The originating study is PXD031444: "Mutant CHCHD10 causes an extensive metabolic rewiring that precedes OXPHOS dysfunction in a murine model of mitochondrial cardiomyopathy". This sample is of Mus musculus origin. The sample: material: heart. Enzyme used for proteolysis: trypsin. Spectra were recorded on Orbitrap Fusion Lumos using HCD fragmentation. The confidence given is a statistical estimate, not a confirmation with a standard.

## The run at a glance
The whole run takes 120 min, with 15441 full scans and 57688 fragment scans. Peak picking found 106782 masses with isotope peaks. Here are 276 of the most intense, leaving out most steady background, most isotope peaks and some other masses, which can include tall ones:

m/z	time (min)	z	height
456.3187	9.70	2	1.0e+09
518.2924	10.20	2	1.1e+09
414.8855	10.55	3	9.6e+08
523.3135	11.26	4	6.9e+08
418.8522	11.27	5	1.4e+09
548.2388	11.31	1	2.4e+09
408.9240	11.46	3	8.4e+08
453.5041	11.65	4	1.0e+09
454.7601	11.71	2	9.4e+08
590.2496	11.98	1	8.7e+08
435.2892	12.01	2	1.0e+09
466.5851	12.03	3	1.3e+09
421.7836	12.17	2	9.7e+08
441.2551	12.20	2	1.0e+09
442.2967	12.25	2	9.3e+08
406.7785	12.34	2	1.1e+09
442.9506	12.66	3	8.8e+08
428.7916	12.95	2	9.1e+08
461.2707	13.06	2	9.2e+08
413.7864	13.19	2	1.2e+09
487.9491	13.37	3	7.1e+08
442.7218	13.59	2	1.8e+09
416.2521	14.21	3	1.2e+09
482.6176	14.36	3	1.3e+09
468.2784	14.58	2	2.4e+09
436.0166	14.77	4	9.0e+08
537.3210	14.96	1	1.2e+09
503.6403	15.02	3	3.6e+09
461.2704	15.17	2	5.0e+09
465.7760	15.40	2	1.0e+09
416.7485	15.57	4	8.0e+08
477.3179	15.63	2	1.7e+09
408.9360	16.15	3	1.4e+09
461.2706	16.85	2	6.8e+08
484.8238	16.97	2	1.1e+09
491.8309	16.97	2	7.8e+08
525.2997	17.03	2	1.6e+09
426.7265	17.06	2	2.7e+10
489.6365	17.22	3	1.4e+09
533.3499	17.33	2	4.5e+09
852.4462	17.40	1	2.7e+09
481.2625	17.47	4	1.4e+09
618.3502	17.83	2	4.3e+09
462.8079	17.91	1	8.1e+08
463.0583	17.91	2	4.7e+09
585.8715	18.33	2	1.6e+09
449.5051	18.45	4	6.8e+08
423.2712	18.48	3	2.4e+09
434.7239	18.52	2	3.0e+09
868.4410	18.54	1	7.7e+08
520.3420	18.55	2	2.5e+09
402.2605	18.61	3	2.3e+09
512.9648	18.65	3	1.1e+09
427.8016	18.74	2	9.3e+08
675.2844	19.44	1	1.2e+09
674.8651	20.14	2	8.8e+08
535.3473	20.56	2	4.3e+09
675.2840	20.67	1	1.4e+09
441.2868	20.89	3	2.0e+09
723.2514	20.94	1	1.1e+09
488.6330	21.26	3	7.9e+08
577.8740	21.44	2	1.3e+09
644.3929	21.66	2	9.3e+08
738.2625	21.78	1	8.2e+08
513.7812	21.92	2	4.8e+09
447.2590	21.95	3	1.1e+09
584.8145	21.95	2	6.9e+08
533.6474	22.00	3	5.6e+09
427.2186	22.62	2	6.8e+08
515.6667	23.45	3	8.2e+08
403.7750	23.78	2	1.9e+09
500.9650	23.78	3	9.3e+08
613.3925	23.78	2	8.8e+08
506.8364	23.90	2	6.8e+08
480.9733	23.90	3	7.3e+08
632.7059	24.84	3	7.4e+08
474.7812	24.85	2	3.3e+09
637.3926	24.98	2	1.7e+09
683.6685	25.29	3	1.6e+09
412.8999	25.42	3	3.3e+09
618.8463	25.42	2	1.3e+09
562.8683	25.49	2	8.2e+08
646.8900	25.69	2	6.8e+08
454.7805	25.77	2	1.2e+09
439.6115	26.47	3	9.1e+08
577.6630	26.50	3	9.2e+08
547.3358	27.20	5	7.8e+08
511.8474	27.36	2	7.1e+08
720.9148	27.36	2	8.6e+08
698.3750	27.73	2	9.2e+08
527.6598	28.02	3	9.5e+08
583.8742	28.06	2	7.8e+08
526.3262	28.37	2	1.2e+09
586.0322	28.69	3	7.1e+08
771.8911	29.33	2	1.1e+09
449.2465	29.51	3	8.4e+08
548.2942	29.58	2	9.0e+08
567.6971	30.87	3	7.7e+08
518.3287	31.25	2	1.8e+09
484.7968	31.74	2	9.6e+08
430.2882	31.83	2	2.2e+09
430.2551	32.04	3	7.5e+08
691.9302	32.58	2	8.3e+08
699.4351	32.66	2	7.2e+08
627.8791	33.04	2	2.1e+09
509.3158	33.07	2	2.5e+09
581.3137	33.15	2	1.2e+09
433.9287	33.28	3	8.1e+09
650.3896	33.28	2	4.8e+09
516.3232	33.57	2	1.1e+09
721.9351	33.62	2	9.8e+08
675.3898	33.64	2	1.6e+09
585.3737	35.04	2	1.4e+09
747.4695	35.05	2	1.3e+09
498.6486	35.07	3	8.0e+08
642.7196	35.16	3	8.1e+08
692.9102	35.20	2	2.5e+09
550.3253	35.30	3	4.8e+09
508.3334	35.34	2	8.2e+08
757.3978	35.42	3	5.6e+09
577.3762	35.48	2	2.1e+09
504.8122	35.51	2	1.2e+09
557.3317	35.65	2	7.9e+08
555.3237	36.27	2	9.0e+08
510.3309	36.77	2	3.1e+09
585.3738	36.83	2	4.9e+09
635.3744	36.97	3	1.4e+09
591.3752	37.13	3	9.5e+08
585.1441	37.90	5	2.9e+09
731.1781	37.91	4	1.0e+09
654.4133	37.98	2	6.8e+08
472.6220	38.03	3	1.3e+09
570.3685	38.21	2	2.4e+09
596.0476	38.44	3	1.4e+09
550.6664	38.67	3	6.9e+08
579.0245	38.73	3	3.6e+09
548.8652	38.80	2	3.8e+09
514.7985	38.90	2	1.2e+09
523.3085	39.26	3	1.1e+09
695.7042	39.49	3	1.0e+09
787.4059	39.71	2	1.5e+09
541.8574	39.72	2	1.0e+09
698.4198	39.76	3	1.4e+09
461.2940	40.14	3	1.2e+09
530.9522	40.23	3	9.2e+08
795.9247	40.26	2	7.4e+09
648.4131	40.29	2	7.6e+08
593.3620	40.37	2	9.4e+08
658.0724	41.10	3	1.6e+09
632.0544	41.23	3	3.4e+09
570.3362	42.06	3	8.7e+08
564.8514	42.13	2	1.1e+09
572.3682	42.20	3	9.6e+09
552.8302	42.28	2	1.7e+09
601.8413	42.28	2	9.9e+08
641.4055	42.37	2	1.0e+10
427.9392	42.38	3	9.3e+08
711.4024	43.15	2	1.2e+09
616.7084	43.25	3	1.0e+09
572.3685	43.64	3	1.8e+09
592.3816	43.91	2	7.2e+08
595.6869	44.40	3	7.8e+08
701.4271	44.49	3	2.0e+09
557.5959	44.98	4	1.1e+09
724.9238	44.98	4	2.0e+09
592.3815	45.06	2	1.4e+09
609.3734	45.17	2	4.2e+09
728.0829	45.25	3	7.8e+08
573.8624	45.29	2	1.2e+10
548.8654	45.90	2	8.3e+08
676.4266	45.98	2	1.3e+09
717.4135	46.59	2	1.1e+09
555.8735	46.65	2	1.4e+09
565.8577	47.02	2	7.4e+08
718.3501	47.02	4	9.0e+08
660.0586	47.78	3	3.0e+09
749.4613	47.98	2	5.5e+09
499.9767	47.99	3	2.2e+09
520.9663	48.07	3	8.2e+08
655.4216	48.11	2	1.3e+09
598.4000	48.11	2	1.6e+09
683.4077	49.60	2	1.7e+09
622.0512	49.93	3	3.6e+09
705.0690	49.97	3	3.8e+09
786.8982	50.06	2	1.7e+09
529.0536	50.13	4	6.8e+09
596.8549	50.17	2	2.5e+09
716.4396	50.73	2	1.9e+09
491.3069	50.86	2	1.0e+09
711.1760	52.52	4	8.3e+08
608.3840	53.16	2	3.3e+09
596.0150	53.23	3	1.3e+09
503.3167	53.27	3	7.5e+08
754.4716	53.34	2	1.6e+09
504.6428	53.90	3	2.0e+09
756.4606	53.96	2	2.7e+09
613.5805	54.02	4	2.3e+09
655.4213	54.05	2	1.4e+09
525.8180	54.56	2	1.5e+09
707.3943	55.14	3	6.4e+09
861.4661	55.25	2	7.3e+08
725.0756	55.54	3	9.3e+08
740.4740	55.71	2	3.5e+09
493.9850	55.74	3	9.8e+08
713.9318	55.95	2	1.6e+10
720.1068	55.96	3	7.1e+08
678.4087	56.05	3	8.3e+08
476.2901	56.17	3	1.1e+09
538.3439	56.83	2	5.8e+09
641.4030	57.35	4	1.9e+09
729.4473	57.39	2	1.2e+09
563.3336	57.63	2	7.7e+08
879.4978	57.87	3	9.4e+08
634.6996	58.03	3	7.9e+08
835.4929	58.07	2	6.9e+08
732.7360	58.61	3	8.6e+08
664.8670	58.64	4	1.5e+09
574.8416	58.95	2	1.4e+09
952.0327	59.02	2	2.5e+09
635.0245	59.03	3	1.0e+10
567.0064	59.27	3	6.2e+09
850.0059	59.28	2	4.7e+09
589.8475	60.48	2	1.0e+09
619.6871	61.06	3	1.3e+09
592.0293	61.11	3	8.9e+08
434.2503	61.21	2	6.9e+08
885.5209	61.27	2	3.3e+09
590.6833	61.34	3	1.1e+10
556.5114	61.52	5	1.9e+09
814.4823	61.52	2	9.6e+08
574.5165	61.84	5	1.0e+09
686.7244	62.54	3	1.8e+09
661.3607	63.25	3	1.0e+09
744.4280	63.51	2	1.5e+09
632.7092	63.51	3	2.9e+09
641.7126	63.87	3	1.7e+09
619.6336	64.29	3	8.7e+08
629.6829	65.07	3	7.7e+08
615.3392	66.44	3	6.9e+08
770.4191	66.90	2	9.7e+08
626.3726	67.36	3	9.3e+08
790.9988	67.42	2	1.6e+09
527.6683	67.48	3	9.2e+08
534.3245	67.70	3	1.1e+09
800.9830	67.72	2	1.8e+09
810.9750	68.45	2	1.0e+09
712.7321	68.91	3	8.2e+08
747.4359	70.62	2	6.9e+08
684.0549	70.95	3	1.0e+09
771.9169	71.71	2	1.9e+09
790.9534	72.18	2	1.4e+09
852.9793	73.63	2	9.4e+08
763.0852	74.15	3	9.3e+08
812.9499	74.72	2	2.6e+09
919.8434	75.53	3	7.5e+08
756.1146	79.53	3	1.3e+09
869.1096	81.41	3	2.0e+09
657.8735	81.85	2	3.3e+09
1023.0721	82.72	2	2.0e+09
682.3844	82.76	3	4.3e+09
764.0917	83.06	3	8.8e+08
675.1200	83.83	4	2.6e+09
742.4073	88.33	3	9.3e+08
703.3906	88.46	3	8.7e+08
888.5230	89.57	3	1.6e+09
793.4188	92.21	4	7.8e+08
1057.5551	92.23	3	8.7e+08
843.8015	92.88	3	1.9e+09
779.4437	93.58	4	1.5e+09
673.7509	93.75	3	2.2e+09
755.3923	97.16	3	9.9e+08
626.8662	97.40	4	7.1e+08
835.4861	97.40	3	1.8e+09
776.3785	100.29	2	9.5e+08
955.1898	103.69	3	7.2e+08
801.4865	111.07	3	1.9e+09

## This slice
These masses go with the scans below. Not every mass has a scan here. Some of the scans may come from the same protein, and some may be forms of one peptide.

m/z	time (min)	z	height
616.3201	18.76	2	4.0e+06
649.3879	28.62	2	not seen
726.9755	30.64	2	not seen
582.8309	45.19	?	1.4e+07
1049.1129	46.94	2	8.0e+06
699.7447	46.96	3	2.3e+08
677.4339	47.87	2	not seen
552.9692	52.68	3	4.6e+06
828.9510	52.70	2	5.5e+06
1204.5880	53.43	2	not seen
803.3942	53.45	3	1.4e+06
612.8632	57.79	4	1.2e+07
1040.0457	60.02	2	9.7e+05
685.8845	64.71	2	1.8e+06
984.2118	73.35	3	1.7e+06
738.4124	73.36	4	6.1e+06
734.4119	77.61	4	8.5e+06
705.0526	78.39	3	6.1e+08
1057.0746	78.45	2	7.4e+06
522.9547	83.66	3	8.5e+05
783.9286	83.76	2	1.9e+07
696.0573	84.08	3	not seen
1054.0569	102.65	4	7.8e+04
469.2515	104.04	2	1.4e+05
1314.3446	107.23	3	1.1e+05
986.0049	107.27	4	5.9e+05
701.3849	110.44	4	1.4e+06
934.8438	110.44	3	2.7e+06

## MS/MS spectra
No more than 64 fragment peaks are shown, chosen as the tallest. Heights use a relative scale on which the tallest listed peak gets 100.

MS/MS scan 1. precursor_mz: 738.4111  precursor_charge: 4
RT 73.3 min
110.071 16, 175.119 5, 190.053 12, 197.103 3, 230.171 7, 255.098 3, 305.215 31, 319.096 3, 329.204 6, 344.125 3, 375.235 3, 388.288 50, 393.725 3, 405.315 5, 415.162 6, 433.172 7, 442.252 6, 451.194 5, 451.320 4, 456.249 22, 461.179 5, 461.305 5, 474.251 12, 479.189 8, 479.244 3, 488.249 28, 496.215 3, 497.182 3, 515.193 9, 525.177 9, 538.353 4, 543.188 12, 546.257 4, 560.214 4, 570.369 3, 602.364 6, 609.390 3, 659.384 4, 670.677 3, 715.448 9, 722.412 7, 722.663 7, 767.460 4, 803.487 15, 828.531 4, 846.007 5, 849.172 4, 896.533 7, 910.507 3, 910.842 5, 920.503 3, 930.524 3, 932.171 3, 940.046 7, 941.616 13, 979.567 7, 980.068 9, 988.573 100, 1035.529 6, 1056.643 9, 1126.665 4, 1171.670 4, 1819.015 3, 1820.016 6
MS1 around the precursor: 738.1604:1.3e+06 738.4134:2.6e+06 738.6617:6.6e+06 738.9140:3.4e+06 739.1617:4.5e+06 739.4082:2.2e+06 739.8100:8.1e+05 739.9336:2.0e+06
Proposed peptide: (+42.01)-M(+15.99)ESHK(+304.21)PSTSK(+304.21)DDLILNIISR - high, 99%
Protein: Transmembrane protein 126A (Tmem126a, Q9D8Y1)
Matched peaks: y15 2+ = 988.573, intact tag = 305.215, b5 2+ = 488.249, imm(H) = 110.071, y16 3+ = 803.487, y8 = 941.616, b4 = 543.188, b1 = 190.053, a4 = 515.193, y6 = 715.448, b4-H2O = 525.177, y9 = 1056.643, y15-NH3 2+ = 980.068, b4-CH4SO = 479.189, y14 2+ = 940.046, prec-CH4SO 4+ = 722.412, prec-CH4SO 4+ isotope = 722.663, y13 2+ = 896.533, y15-H2O 2+ = 979.567, y5 = 602.364, y12 2+ = 846.007, y1 = 175.119, y7 = 828.531, y17 3+ = 849.172, y10 = 1171.670, y15 3+ = 659.384, b5-H2O 2+ = 479.244, int PSTSK(+304.21)D = 920.503, b2-CH4SO = 255.098, y3 = 375.235, int HK(+304.21) = 570.369, b2 = 319.096, b12 3+ = 670.677

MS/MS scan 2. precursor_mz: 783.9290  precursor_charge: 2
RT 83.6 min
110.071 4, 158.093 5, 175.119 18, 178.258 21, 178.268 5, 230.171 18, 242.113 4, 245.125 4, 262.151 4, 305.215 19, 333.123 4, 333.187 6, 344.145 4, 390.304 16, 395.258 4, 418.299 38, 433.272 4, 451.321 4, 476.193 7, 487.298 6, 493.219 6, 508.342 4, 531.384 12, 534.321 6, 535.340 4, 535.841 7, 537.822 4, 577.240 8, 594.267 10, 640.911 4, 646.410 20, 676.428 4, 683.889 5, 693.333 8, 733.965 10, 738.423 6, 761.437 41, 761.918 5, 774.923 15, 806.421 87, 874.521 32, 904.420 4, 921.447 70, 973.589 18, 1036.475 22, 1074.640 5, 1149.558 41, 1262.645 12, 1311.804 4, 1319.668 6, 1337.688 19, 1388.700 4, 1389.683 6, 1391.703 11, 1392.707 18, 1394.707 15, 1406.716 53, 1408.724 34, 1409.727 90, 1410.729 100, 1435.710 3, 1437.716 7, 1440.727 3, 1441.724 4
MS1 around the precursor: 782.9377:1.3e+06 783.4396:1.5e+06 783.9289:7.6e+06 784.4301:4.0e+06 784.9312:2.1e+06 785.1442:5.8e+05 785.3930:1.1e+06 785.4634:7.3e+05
Proposed peptide: (+304.21)-LLDDLVTC(+57.02)ASR - high, 99%
Protein: Complement component C1q receptor (Cd93, O89103)
Matched peaks: y7 = 806.421, y8 = 921.447, y10 = 1149.558, b4 = 761.437, b1 = 418.299, b5 = 874.521, y9 = 1036.475, b3 = 646.410, intact tag = 305.215, y1 = 175.119, b6 = 973.589, a1 = 390.304, prec-H2O 2+ = 774.923, b2 = 531.384, y5 = 594.267, y6 = 693.333, y5-NH3 = 577.240, y4-NH3 = 476.193, y4 = 493.219, y3 = 333.187, b7 = 1074.640, y1-NH3 = 158.093, y8-NH3 = 904.420, y2 = 262.151, y2-NH3 = 245.125, int TC(+57.02)A = 333.123, int LDD = 344.145

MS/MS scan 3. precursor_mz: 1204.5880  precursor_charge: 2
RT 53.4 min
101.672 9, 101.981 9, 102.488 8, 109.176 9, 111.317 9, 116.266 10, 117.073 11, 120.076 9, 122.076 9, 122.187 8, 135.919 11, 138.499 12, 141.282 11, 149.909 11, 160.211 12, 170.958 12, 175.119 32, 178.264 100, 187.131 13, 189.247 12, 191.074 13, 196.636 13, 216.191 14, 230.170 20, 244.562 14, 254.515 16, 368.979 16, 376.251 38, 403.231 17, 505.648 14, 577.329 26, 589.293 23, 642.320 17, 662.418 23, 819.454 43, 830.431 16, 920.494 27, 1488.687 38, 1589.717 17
Proposed peptide: (+304.21)-ASGGLETPGSC(+57.02)GAELQGELDR - fairly high, 90%
Protein: Nucleoside diphosphate-linked moiety X motif 6 (Nudt6, Q8CH40)
Matched peaks: b6 = 819.454, b1 = 376.251, y14 = 1488.687, y1 = 175.119, b7 = 920.494, b4 = 577.329, y5 = 589.293, y15 = 1589.717, y3 = 403.231, y7 = 830.431

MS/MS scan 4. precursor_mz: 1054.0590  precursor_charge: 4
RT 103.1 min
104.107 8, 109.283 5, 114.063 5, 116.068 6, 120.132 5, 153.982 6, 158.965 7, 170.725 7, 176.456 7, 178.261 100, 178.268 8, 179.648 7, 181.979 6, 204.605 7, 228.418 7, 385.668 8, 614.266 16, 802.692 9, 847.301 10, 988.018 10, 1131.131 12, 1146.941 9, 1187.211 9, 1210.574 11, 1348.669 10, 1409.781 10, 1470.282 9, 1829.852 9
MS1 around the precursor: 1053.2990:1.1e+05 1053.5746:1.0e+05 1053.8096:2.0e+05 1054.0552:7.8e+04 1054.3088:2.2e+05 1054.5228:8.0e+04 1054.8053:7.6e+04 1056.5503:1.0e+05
Proposed peptide: not identified

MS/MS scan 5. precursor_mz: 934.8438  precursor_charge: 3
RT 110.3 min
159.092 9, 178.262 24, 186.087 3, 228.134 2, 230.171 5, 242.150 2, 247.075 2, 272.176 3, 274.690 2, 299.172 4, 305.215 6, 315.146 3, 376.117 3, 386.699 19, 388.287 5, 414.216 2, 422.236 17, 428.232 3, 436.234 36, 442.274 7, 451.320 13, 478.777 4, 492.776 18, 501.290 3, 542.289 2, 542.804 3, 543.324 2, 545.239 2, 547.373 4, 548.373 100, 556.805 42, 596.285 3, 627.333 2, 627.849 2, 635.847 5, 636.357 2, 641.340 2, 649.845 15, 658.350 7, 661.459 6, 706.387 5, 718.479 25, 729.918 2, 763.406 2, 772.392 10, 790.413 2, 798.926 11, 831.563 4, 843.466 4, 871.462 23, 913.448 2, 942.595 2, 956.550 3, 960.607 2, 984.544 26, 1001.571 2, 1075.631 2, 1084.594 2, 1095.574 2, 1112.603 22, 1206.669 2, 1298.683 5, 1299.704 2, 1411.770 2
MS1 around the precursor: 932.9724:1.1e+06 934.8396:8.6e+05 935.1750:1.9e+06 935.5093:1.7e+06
Proposed peptide: (+304.21)-HTDNVIQWLNAMDEIGLPK(+304.21) - high, 99%
Protein: Ras GTPase-activating-like protein IQGAP1 (Iqgap1, Q9JKF1)
Matched peaks: y2 = 548.373, b7 2+ = 556.805, b5 2+ = 436.234, b6 = 984.544, y4 = 718.479, b5 = 871.462, b7 = 1112.603, b4 2+ = 386.699, b6 2+ = 492.776, b8 2+ = 649.845, y1 = 451.320, b11 2+ = 798.926, b4 = 772.392, imm(W) = 159.092, b3 = 658.350, b1 = 442.274, y3 = 661.459, intact tag = 305.215, b9 2+ = 706.387, b8 = 1298.683, y5 = 831.563, a5 = 843.466, int LNA = 299.172, int IQW = 428.232, int QW = 315.146, a6 = 956.550, int MDE = 376.117, int NA = 186.087, b10 2+ = 763.406, y7 = 1075.631, int WLN = 414.216, y2 2+ = 274.690, b11-NH3 2+ = 790.413, b13-NH3 2+ = 913.448, y8 = 1206.669, int MD = 247.075, b7-NH3 = 1095.574, int IQ = 242.150, b2 = 543.324, int LN = 228.134, b9 = 1411.770, y6 = 960.607, y6-H2O = 942.595

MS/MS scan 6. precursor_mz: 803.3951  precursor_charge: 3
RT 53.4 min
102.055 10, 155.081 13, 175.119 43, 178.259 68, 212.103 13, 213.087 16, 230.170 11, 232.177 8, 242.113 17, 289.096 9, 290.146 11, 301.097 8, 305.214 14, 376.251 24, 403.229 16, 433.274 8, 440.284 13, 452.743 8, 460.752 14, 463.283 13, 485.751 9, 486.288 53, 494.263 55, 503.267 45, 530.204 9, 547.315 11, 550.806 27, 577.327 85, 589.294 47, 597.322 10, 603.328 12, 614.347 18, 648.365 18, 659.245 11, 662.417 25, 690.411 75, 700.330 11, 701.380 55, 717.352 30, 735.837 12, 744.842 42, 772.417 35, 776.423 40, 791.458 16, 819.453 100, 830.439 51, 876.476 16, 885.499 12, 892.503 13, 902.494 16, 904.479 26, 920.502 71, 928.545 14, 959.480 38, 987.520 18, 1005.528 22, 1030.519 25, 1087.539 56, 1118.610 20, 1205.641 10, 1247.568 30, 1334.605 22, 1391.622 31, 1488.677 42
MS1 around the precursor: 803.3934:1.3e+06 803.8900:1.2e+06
The same neutral mass as scan 3, in a different charge state and at about the same time. Recurring here: that scan's b4, b6, b7, y1, y3, y5, y7 and y14.
Proposed peptide: (+304.21)-ASGGLETPGSC(+57.02)GAELQGELDR - high, 99%
Protein: Nucleoside diphosphate-linked moiety X motif 6 (Nudt6, Q8CH40)
Matched peaks: b6 = 819.453, b4 = 577.327, b5 = 690.411, b7 = 920.502, y10 = 1087.539, y7 = 830.439, y5 = 589.294, y1 = 175.119, y14 2+ = 744.842, y14 = 1488.677, y8 = 959.480, y13 = 1391.622, y6 = 717.352, y11 = 1247.568, a5 = 662.417, y9 = 1030.519, b1 = 376.251, y12 = 1334.605, int PGS = 242.113, y3 = 403.229, a6 = 791.458, b7-H2O = 902.494, intact tag = 305.214, int PG = 155.081, a7 = 892.503, b2 = 463.283, y14-H2O 2+ = 735.837, y6-NH3 = 700.330, y2 = 290.146, imm(E) = 102.055, int PGSC(+57.02)GA = 530.204, int C(+57.02)GA = 289.096

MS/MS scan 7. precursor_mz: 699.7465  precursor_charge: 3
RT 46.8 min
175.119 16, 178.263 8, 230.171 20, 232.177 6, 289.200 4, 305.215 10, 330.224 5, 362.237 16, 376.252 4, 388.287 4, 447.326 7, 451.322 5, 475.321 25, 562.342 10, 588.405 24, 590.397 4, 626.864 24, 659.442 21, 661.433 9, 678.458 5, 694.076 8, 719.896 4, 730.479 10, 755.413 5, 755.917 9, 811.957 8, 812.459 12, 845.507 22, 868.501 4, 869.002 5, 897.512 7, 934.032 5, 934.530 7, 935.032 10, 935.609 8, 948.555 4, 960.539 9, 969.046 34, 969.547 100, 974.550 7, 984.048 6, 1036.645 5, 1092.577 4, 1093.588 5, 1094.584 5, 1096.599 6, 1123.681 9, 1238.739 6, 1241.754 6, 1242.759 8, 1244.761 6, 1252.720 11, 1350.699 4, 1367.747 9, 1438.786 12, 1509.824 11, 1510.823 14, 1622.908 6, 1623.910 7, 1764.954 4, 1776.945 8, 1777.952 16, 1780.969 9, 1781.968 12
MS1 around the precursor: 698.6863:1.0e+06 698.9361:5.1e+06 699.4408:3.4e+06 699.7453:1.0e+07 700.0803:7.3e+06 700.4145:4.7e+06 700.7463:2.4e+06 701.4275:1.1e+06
Proposed peptide: (+304.21)-GILAADESTGSIAK(+304.21)R - high, 99%
Protein: Fructose-bisphosphate aldolase A (Aldoa, P05064)
Matched peaks: b2 = 475.321, y9 2+ = 626.864, b3 = 588.405, b6 = 845.507, b4 = 659.442, y1 = 175.119, b1 = 362.237, y12 isotope = 1510.823, y13 2+ isotope = 812.459, y11 = 1438.786, y12 = 1509.824, y9 = 1252.720, intact tag = 305.215, b5 = 730.479, y8 2+ = 562.342, y10 = 1367.747, y3-NH3 = 661.433, y8 = 1123.681, y12 2+ isotope = 755.917, prec-NH3 3+ = 694.076, y13 2+ = 811.957, y13 isotope = 1623.910, a2 = 447.326, b7 = 974.550, y13 = 1622.908, y12 2+ = 755.413, y3 = 678.458, y7 = 1036.645, y14 2+ isotope = 869.002, y11 2+ = 719.896, y2-NH3 = 590.397, y14 2+ = 868.501

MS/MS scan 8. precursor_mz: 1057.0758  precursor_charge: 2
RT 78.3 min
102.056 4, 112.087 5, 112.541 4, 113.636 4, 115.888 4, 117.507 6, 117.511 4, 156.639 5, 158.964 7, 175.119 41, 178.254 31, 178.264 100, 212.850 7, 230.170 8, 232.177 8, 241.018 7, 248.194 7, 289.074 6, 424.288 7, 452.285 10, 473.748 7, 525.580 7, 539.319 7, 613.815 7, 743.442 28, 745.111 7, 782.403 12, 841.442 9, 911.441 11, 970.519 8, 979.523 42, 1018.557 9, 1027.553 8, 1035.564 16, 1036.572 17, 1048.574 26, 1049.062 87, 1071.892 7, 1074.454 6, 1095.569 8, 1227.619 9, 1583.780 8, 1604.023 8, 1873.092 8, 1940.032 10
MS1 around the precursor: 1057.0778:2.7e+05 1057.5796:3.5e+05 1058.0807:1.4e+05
Proposed peptide: (+304.21)-FSNEEIAMATVTALRR - fairly high, 90%
Protein: Fructose-bisphosphate aldolase A (Aldoa, P05064)
Matched peaks: y1 = 175.119, prec-NH3 2+ = 1048.574, b4 = 782.403, b5 = 911.441, b1 = 452.285, b7 = 1095.569, a1 = 424.288, b2 = 539.319, imm(R-NH3) = 112.087, imm(E) = 102.056

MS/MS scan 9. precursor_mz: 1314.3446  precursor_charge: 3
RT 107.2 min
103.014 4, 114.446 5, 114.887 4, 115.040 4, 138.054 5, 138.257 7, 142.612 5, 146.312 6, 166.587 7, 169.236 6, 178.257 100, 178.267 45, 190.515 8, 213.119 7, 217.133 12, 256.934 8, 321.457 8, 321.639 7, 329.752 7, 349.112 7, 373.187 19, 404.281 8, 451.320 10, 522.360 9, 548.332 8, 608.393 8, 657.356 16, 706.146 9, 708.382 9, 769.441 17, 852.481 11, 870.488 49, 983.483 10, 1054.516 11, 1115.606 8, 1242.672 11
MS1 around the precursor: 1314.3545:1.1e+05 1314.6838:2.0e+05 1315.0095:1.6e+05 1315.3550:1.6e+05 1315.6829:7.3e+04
Proposed peptide: (+304.21)-VTYTTPFQATTSSLEAVPFASVANVAC(+57.02)GDEAK(+304.21) - fairly high, 90%
Protein: Complement component C1q receptor (Cd93, O89103)
Matched peaks: b5 = 870.488, int PFQ = 373.187, b4 = 769.441, b5-H2O = 852.481, b8 = 1242.672, y7 = 1054.516, y6 = 983.483, y1 = 451.320, y2 = 522.360, b1 = 404.281

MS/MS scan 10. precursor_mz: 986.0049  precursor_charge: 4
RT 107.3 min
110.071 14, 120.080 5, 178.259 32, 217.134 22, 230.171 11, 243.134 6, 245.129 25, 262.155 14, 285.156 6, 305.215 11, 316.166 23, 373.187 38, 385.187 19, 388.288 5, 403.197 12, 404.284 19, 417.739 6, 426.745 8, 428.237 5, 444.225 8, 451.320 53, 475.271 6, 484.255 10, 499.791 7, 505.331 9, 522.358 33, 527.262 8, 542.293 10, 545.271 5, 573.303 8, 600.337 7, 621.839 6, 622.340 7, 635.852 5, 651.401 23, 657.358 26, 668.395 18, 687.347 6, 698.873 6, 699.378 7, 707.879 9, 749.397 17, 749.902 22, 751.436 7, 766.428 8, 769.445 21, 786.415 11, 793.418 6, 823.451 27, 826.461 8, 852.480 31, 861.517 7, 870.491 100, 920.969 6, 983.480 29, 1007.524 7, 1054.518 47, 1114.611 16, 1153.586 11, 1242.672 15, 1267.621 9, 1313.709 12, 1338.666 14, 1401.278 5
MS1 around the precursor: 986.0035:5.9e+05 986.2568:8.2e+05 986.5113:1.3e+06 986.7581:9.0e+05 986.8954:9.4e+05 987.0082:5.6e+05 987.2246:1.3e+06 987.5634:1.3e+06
The same neutral mass as scan 9, in a different charge state and at about the same time. Shared peaks include that scan's b1, b4, b5, b8, y1, y2, y6 and y7.
Proposed peptide: (+304.21)-VTYTTPFQATTSSLEAVPFASVANVAC(+57.02)GDEAK(+304.21) - fairly high, 90%
Protein: Complement component C1q receptor (Cd93, O89103)
Matched peaks: b5 = 870.491, y1 = 451.320, y7 = 1054.518, int PFQ = 373.187, y2 = 522.358, b5-H2O = 852.480, y6 = 983.480, y5 = 823.451, int PF = 245.129, y3 = 651.401, int PFA = 316.166, int PF-CO = 217.134, b4 = 769.445, b1 = 404.284, b3 = 668.395, y4-NH3 = 749.397, b7 = 1114.611, b8 = 1242.672, y10 = 1338.666, int PFAS = 403.197, b9 = 1313.709, intact tag = 305.215, y8 = 1153.586, b2 = 505.331, y9 = 1267.621, y4 = 766.428, int PFASVA = 573.303, int PFQA = 444.225, b4-H2O = 751.436, int LE = 243.134, int VAN = 285.156, int PFQAT = 545.271, imm(F) = 120.080

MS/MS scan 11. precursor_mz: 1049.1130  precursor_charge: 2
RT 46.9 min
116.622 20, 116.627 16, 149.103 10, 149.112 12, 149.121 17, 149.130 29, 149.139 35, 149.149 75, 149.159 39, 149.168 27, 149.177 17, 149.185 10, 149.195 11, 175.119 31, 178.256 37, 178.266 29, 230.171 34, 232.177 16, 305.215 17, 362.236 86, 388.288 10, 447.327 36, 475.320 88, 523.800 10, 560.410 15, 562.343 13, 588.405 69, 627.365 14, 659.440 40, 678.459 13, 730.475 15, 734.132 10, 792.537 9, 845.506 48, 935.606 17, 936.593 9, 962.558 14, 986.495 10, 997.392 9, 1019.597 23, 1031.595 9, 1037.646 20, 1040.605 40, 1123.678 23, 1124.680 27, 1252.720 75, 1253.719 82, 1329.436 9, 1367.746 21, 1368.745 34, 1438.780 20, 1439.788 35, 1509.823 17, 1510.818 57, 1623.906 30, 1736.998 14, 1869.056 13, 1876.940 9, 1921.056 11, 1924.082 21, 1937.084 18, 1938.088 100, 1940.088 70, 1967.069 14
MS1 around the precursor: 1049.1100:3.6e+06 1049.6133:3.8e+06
The same neutral mass as scan 7, at another charge and at about the same time. Recurring here: scan 7's y1, y3, y8, y8 2+, y9, y10, y11 and y12.
Proposed peptide: (+304.21)-GILAADESTGSIAK(+304.21)R - high, 99%
Protein: Fructose-bisphosphate aldolase A (Aldoa, P05064)
Matched peaks: b2 = 475.320, b1 = 362.236, y9 isotope = 1253.719, y9 = 1252.720, b3 = 588.405, b6 = 845.506, b4 = 659.440, prec-NH3 2+ = 1040.605, a2 = 447.327, y10 isotope = 1368.745, y1 = 175.119, y8 isotope = 1124.680, y8 = 1123.678, y10 = 1367.746, y11 = 1438.780, intact tag = 305.215, y12 = 1509.823, a3 = 560.410, b5 = 730.475, y8 2+ = 562.343, y3 = 678.459

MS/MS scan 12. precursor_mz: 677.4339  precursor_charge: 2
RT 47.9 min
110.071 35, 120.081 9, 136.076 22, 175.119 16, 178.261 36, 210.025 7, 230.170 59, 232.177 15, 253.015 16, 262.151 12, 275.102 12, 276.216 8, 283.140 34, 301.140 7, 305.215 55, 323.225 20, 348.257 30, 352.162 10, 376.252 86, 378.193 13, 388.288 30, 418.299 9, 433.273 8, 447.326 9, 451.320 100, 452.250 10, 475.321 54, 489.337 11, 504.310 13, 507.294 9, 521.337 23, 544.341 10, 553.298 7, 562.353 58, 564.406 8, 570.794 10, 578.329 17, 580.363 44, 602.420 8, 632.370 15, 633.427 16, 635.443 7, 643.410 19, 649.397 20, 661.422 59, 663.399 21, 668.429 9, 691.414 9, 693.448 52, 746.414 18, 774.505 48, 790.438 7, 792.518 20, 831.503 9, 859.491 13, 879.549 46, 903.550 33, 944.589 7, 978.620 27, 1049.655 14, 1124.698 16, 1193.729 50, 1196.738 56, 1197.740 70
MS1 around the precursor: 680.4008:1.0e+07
Proposed peptide: (+304.21)-AVSVIEK(+304.21) - fairly high, 90%
Protein: T-cell-specific guanine nucleotide triphosphate-binding protein 1 (Tgtp1, Q62293)
Matched peaks: y1 = 451.320, b1 = 376.252, b4 = 661.422, b3 = 562.353, intact tag = 305.215, b2 = 475.321, y3 = 693.448, b5 = 774.505, y5 = 879.549, y2 = 580.363, b6 = 903.550, a1 = 348.257, y6 = 978.620, y4 = 792.518, b4-H2O = 643.410, a4 = 633.427, b3-H2O = 544.341, prec-H2O 2+ = 668.429, a2 = 447.326

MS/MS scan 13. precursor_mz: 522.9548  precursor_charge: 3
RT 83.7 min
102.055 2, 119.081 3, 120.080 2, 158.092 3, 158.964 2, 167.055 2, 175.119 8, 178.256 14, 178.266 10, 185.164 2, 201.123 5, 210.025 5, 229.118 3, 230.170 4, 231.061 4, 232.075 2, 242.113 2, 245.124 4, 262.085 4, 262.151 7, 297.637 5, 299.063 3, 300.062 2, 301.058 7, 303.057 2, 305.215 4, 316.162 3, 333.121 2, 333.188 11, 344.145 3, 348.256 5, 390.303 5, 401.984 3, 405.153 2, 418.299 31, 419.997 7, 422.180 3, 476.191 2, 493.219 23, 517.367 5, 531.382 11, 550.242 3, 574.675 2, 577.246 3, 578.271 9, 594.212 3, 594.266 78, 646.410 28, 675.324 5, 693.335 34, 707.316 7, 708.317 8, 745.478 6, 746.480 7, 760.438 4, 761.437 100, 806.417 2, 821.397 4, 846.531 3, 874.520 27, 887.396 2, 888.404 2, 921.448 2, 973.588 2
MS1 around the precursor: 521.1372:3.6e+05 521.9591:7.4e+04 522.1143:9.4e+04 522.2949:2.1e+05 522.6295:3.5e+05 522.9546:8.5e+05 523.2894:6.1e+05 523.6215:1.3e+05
The same neutral mass as scan 2, at another charge and at about the same time. Shared peaks include scan 2's y1, y2, y3, y4, y5, y6, y7 and y8.
Proposed peptide: (+304.21)-LLDDLVTC(+57.02)ASR - high, 99%
Protein: Complement component C1q receptor (Cd93, O89103)
Matched peaks: b4 = 761.437, y5 = 594.266, y6 = 693.335, b1 = 418.299, b3 = 646.410, b5 = 874.520, y4 = 493.219, y3 = 333.188, b2 = 531.382, y1 = 175.119, y2 = 262.151, y5 2+ = 297.637, y6-H2O = 675.324, a1 = 390.303, int VT = 201.123, intact tag = 305.215, int DD = 231.061, y2-NH3 = 245.124, int TC(+57.02) = 262.085, a5 = 846.531, y3-NH3 = 316.162, int LD = 229.118, y1-NH3 = 158.092, int LDD = 344.145, y8 = 921.448, b6 = 973.588, int C(+57.02)A = 232.075, int TC(+57.02)A = 333.121, y7 = 806.417, y4-NH3 = 476.191
Likely interfering peptide: (+304.21)-LVEVLEGVC(+57.02)SR (3+), giving y3 = 422.180, b2 = 517.367, y5 = 578.271, y6 = 707.316, b4 = 745.478

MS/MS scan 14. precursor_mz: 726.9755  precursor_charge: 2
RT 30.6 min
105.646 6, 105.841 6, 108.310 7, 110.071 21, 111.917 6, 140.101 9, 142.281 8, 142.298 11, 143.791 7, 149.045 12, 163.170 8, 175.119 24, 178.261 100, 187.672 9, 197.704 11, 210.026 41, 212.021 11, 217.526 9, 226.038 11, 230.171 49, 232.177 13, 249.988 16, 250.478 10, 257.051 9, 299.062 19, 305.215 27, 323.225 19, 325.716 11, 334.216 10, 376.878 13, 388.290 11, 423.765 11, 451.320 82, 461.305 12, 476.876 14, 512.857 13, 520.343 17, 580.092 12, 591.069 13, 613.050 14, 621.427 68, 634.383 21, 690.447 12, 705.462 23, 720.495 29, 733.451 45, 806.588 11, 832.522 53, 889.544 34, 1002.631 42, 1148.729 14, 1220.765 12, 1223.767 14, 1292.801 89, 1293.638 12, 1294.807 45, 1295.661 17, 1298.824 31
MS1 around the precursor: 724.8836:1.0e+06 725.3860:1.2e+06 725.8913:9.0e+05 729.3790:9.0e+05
Proposed peptide: SK(+304.21)GGVVGIK(+304.21) - high, 99%
Protein: Fructose-bisphosphate aldolase A (Aldoa, P05064)
Matched peaks: y1 = 451.320, y3 = 621.427, b6 = 832.522, b5 = 733.451, b8 = 1002.631, b7 = 889.544, y4 = 720.495, intact tag = 305.215, a5 = 705.462, b4 = 634.383, b2 = 520.343

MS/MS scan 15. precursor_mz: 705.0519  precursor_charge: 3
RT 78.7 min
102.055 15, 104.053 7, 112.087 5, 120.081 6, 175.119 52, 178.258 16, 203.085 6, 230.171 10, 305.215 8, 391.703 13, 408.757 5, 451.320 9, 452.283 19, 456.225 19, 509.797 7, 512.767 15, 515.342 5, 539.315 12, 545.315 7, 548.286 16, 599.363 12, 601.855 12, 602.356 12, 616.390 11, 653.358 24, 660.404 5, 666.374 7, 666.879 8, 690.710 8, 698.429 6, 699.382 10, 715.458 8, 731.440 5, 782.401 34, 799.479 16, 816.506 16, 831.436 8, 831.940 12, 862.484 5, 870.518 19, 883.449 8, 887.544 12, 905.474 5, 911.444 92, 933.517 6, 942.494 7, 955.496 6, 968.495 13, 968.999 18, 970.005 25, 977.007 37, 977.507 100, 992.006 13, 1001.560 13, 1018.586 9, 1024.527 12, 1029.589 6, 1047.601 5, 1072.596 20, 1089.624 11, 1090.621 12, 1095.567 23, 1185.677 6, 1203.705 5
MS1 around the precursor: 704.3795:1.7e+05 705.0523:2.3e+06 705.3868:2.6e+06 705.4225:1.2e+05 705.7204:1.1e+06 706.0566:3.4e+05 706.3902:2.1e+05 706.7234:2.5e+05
Same neutral mass as scan 8, in a different charge state and at about the same time. Recurring here: that scan's b1, b2, b4, b5, b7 and y1.
Proposed peptide: (+304.21)-FSNEEIAMATVTALRR - high, 99%
Protein: Fructose-bisphosphate aldolase A (Aldoa, P05064)
Matched peaks: b5 = 911.444, y1 = 175.119, b4 = 782.401, b3 = 653.358, b7 = 1095.567, y10-NH3 = 1072.596, b1 = 452.283, y8-NH3 = 870.518, y7 = 816.506, y7-NH3 = 799.479, imm(E) = 102.055, y9-NH3 = 1001.560, y15 2+ isotope = 831.940, b6 = 1024.527, y5-NH3 = 599.363, y8 = 887.544, y11 2+ isotope = 602.356, y11 2+ = 601.855, b2 = 539.315, y10 isotope = 1090.621, y5 = 616.390, y10 = 1089.624, prec-NH3 3+ = 699.382, y9 = 1018.586, y12 2+ isotope = 666.879, intact tag = 305.215, y15 2+ = 831.436, y6 = 715.458, a5 = 883.449, imm(M) = 104.053, y10 2+ = 545.315, y12 2+ = 666.374, y9 2+ = 509.797, y11-NH3 = 1185.677, y6-NH3 = 698.429, imm(F) = 120.081, int AM = 203.085, imm(R-NH3) = 112.087, y7 2+ = 408.757, y4 = 515.342

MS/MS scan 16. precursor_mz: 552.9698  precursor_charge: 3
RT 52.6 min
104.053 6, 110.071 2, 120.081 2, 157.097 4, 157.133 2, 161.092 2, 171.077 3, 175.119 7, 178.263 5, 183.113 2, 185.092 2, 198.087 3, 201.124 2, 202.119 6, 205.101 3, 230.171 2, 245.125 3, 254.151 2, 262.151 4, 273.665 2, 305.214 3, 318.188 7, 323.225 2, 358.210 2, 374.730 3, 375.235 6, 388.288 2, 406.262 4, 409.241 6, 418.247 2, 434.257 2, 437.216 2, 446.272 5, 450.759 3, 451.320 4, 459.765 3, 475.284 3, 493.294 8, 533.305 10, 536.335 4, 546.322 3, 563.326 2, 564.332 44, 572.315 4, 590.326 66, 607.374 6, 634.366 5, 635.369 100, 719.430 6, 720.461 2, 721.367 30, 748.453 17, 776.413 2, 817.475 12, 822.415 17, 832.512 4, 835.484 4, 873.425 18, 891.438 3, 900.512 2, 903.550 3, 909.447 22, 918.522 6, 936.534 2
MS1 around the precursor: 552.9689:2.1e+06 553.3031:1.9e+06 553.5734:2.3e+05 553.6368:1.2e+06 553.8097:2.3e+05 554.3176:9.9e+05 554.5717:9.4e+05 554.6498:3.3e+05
Proposed peptide: (+304.21)-TSAALSTMGSAISR - high, 99%
Protein: Tumor protein D54 (Tpd52l2, Q9CYZ2)
Matched peaks: b4 = 635.369, y6 = 590.326, b3 = 564.332, y7 = 721.367, y9 = 909.447, b5 = 748.453, y8 = 822.415, b6-H2O = 817.475, y5 = 533.305, b2 = 493.294, y1 = 175.119, a4 = 607.374, y3 = 375.235, b7-H2O = 918.522, imm(M) = 104.053, y4 = 446.272, y2 = 262.151, b6 = 835.484, b1 = 406.262, y6-H2O = 572.315, a3 = 536.335, b2-H2O = 475.284, y9-H2O = 891.438, y2-NH3 = 245.125, intact tag = 305.214, b3-H2O = 546.322, int LS-H2O = 183.113, a5 = 720.461, y3-NH3 = 358.210, int LS = 201.124, b7 = 936.534

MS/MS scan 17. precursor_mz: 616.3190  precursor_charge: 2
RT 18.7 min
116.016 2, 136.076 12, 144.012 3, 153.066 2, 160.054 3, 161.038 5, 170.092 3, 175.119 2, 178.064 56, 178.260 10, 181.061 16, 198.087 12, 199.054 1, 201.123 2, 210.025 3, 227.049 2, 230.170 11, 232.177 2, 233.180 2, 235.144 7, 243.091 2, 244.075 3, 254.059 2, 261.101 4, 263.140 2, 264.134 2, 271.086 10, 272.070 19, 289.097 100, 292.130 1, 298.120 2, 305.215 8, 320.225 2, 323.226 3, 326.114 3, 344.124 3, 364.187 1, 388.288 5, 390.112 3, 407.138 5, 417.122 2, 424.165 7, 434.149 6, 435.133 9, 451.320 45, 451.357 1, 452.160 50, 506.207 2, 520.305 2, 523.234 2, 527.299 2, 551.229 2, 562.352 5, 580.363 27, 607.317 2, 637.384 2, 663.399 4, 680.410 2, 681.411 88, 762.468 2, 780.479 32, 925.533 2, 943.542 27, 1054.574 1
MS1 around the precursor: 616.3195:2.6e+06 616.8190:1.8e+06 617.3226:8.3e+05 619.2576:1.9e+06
Proposed peptide: C(+57.02)QYVTEK(+304.21) - high, 99%
Protein: Fructose-bisphosphate aldolase A (Aldoa, P05064) (or a close relative)
Matched peaks: b2 = 289.097, y3 = 681.411, b3 = 452.160, y1 = 451.320, y4 = 780.479, y5 = 943.542, y2 = 580.363, b2-NH3 = 272.070, imm(Y) = 136.076, b2-H2O = 271.086, b3-NH3 = 435.133, intact tag = 305.215, a3 = 424.165, int YV-CO = 235.144, b3-H2O = 434.149, y2-H2O = 562.352, a2 = 261.101, y3-H2O = 663.399, y4-H2O = 762.468, y5-H2O = 925.533, int YV = 263.140, a4 = 523.234, int QY-CO = 264.134, y6-H2O 2+ = 527.299, prec-H2O 2+ = 607.317, b4 = 551.229, int VT = 201.123, int QY = 292.130, int YVT = 364.187, y6-NH3 = 1054.574

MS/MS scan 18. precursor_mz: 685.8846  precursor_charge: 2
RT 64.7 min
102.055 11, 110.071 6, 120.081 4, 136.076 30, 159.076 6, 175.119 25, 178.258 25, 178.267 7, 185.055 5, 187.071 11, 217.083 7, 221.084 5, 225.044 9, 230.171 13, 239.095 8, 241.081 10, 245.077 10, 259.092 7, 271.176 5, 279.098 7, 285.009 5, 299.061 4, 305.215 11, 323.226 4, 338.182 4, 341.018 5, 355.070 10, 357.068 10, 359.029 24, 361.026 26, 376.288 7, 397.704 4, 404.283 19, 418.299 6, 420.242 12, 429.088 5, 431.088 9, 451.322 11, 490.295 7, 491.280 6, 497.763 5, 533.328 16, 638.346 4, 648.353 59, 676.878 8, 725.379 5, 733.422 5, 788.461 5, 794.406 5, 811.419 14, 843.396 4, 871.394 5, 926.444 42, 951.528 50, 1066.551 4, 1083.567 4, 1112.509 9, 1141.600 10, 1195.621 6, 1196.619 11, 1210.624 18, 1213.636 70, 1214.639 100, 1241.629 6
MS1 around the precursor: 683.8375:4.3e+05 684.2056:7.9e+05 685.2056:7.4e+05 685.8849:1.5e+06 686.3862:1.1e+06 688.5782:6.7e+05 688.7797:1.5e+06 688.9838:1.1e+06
Proposed peptide: (+304.21)-DAFSSLSALR - high, 99%
Protein: Immunoglobulin superfamily containing leucine-rich repeat protein (Islr, Q6GU68)
Matched peaks: y9 = 951.528, y1 = 175.119, b1 = 420.242, intact tag = 305.215, prec-H2O 2+ = 676.878, b2 = 491.280, b5-H2O = 794.406, y7 = 733.422, b4 = 725.379, y2-NH3 = 271.176, b8 = 1083.567, b3 = 638.346, imm(F) = 120.081

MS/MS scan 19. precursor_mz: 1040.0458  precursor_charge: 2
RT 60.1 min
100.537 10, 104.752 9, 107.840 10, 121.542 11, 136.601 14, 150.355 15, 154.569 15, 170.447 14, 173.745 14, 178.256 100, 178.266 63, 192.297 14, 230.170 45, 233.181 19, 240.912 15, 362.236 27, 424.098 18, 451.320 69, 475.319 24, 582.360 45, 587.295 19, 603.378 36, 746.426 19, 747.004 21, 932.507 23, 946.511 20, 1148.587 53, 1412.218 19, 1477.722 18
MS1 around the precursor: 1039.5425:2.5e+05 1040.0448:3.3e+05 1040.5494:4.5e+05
Proposed peptide: (+304.21)-GLQTQNSDWYMK(+304.21) - high, 99%
Protein: Ras GTPase-activating-like protein IQGAP1 (Iqgap1, Q9JKF1)
Matched peaks: y1 = 451.320, b8 = 1148.587, y2 = 582.360, b3 = 603.378, b1 = 362.236, b2 = 475.319

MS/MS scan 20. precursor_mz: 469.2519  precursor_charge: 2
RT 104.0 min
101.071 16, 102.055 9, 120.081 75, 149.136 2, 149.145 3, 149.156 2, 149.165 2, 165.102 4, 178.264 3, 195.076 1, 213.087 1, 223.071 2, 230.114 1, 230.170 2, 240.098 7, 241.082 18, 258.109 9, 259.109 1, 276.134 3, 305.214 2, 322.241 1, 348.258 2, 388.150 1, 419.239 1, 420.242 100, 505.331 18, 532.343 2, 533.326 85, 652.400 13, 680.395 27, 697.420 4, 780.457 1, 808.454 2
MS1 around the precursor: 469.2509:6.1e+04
Proposed peptide: (+42.01)-SDAGGGK(+304.21) - low, 60%; or something else - low, 40%
Protein: Thyrotroph embryonic factor (Tef, Q9JLC6), if the peptide is right
Matched peaks: a1 = 102.055, y6 = 808.454, intact tag = 305.214

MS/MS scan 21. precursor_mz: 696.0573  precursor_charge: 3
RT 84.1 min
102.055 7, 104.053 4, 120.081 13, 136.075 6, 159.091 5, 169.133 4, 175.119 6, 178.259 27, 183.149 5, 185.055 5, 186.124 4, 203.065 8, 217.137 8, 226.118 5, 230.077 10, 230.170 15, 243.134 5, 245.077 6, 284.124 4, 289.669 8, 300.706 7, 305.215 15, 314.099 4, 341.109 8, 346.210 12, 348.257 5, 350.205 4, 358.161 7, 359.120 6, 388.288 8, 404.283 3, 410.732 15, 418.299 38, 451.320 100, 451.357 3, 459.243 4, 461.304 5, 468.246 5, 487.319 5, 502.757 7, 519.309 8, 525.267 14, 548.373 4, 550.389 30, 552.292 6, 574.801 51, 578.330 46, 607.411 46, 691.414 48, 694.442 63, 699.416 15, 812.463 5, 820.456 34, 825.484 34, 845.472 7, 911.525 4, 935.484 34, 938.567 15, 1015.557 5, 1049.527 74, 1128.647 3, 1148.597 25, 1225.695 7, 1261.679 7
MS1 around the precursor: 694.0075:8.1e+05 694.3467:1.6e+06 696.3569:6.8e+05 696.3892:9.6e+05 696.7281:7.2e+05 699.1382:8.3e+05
Proposed peptide: (+304.21)-IC(+57.02)LEDNVLMSGVK(+304.21) - high, 99%
Protein: Protein FAM3C (Fam3c, Q91VU0)
Matched peaks: y1 = 451.320, b6 = 1049.527, y4 = 694.442, b3 = 691.414, y3 = 607.411, b2 = 578.330, b1 = 418.299, y5 = 825.484, b4 = 820.456, b5 = 935.484, y2 = 550.389, b7 = 1148.597, y6 = 938.567, intact tag = 305.215, int DN = 230.077, int EDN-H2O = 341.109, b8 = 1261.679, int LED = 358.161, imm(E) = 102.055, int EDN = 359.120, int ED = 245.077, int LE = 243.134, imm(M) = 104.053

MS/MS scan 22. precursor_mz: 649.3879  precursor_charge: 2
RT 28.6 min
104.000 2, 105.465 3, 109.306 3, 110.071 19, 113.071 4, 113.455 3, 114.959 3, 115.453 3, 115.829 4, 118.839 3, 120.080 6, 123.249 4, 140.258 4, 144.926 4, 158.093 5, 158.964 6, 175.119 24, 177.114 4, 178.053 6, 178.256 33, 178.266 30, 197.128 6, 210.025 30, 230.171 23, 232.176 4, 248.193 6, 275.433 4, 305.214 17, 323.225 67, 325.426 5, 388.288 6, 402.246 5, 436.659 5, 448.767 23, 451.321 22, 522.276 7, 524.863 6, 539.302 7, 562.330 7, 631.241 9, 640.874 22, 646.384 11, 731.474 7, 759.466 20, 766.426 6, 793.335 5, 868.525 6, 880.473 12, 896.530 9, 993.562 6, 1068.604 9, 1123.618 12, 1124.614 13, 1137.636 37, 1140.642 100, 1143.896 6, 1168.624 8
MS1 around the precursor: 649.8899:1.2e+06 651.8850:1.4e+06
Proposed peptide: (+304.21)-LNNLHVQR - high, 99%
Protein: Glucose-induced degradation protein 8 homolog (Gid8, Q9D7M1)
Matched peaks: y1 = 175.119, b5 2+ = 448.767, prec-NH3 2+ = 640.874, b4 = 759.466, imm(H) = 110.071, intact tag = 305.214, y7 = 880.473, b3 = 646.384, b5 = 896.530, b7 2+ = 562.330, y4 = 539.302, y4-NH3 = 522.276, a4 = 731.474, a5 = 868.525, y6 = 766.426, y3 = 402.246, y1-NH3 = 158.093

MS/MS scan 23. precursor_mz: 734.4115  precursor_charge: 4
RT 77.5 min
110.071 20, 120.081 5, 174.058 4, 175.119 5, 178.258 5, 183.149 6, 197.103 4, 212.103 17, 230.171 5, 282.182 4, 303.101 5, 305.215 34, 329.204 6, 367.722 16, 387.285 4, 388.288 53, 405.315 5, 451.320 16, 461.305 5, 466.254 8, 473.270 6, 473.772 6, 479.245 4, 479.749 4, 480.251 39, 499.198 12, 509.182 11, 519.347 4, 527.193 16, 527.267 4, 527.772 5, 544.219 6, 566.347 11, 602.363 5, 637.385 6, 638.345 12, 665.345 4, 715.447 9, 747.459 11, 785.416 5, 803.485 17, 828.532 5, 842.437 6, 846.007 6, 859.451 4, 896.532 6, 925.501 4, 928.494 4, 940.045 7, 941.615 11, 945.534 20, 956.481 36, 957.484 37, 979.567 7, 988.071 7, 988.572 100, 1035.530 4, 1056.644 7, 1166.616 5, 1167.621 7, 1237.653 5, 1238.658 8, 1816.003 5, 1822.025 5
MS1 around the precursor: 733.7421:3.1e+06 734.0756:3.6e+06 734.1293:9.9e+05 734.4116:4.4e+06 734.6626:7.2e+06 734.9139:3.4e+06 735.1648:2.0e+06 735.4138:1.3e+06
Compared with scan 1, this peptide measures about 16.00 Da lighter. Recurring here: scan 1's y7, y8, y9, y12 2+, y13 2+, y14 2+, y15 2+ and y16 3+. Shifted by that mass, divided by the ion's charge: scan 1's b1 to 174.058, b2 to 303.101, b4 to 527.193, b5 2+ to 480.251, b12 3+ to 665.345.
Proposed peptide: (+42.01)-MESHK(+304.21)PSTSK(+304.21)DDLILNIISR - high, 99%
Protein: Transmembrane protein 126A (Tmem126a, Q9D8Y1)
Matched peaks: y15 2+ = 988.572, b5 2+ = 480.251, intact tag = 305.215, imm(H) = 110.071, y16 3+ = 803.485, b4 = 527.193, a4 = 499.198, y8 = 941.615, b4-H2O = 509.182, y6 = 715.447, y9 = 1056.644, y14 2+ = 940.045, y15-H2O 2+ = 979.567, y13 2+ = 896.532, y12 2+ = 846.007, b2 = 303.101, y5 = 602.363, y1 = 175.119, y7 = 828.532, b1 = 174.058, b12 3+ = 665.345

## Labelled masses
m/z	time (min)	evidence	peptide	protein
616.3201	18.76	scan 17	C(+57.02)QYVTEK(+304.21)	Aldoa (or a close relative)
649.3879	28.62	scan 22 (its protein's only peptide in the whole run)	(+304.21)-LNNLHVQR	Gid8 (rests on one peptide)
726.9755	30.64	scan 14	SK(+304.21)GGVVGIK(+304.21)	Aldoa
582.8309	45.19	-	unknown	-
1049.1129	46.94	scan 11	(+304.21)-GILAADESTGSIAK(+304.21)R	Aldoa
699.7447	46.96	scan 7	(+304.21)-GILAADESTGSIAK(+304.21)R	Aldoa
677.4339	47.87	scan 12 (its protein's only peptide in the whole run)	(+304.21)-AVSVIEK(+304.21)	Tgtp1 (rests on one peptide)
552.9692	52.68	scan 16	(+304.21)-TSAALSTMGSAISR	Tpd52l2
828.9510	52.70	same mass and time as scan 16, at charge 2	(+304.21)-TSAALSTMGSAISR	Tpd52l2
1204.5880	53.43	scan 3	(+304.21)-ASGGLETPGSC(+57.02)GAELQGELDR	Nudt6
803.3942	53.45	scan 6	(+304.21)-ASGGLETPGSC(+57.02)GAELQGELDR	Nudt6
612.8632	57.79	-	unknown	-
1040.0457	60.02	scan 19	(+304.21)-GLQTQNSDWYMK(+304.21)	Iqgap1
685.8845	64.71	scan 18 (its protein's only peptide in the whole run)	(+304.21)-DAFSSLSALR	Islr (rests on one peptide)
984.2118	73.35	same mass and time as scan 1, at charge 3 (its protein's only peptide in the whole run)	(+42.01)-M(+15.99)ESHK(+304.21)PSTSK(+304.21)DDLILNIISR	Tmem126a (rests on one peptide)
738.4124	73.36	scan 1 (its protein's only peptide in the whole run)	(+42.01)-M(+15.99)ESHK(+304.21)PSTSK(+304.21)DDLILNIISR	Tmem126a (rests on one peptide)
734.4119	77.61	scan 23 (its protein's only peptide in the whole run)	(+42.01)-MESHK(+304.21)PSTSK(+304.21)DDLILNIISR	Tmem126a (rests on one peptide)
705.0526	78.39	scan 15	(+304.21)-FSNEEIAMATVTALRR	Aldoa
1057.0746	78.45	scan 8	(+304.21)-FSNEEIAMATVTALRR	Aldoa
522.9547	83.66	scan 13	(+304.21)-LLDDLVTC(+57.02)ASR	Cd93
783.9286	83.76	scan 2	(+304.21)-LLDDLVTC(+57.02)ASR	Cd93
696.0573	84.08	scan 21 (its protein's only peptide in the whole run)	(+304.21)-IC(+57.02)LEDNVLMSGVK(+304.21)	Fam3c (rests on one peptide)
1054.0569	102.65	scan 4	unknown	-
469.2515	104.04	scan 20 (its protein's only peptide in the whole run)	(+42.01)-SDAGGGK(+304.21) (uncertain)	Tef, if the peptide is right (rests on one peptide)
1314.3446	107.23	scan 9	(+304.21)-VTYTTPFQATTSSLEAVPFASVANVAC(+57.02)GDEAK(+304.21)	Cd93
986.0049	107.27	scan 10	(+304.21)-VTYTTPFQATTSSLEAVPFASVANVAC(+57.02)GDEAK(+304.21)	Cd93
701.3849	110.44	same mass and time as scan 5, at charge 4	(+304.21)-HTDNVIQWLNAMDEIGLPK(+304.21)	Iqgap1
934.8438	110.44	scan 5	(+304.21)-HTDNVIQWLNAMDEIGLPK(+304.21)	Iqgap1

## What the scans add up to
- Scans 2, 9, 10 and 13: 2 peptides of Complement component C1q receptor (Cd93, O89103). These scans cover residues 198-229 and 290-300 of its 644 residues.
- Scans 5 and 19: 2 peptides of Ras GTPase-activating-like protein IQGAP1 (Iqgap1, Q9JKF1). These scans cover residues 112-130 and 337-348 of its 1657 residues.
- Scans 7, 8, 11, 14, 15 and 17: 4 peptides of Fructose-bisphosphate aldolase A (Aldoa, P05064). These scans cover residues 29-43, 100-108, 202-208 and 244-259 of its 364 residues. 1 of the peptides could also come from a close relative.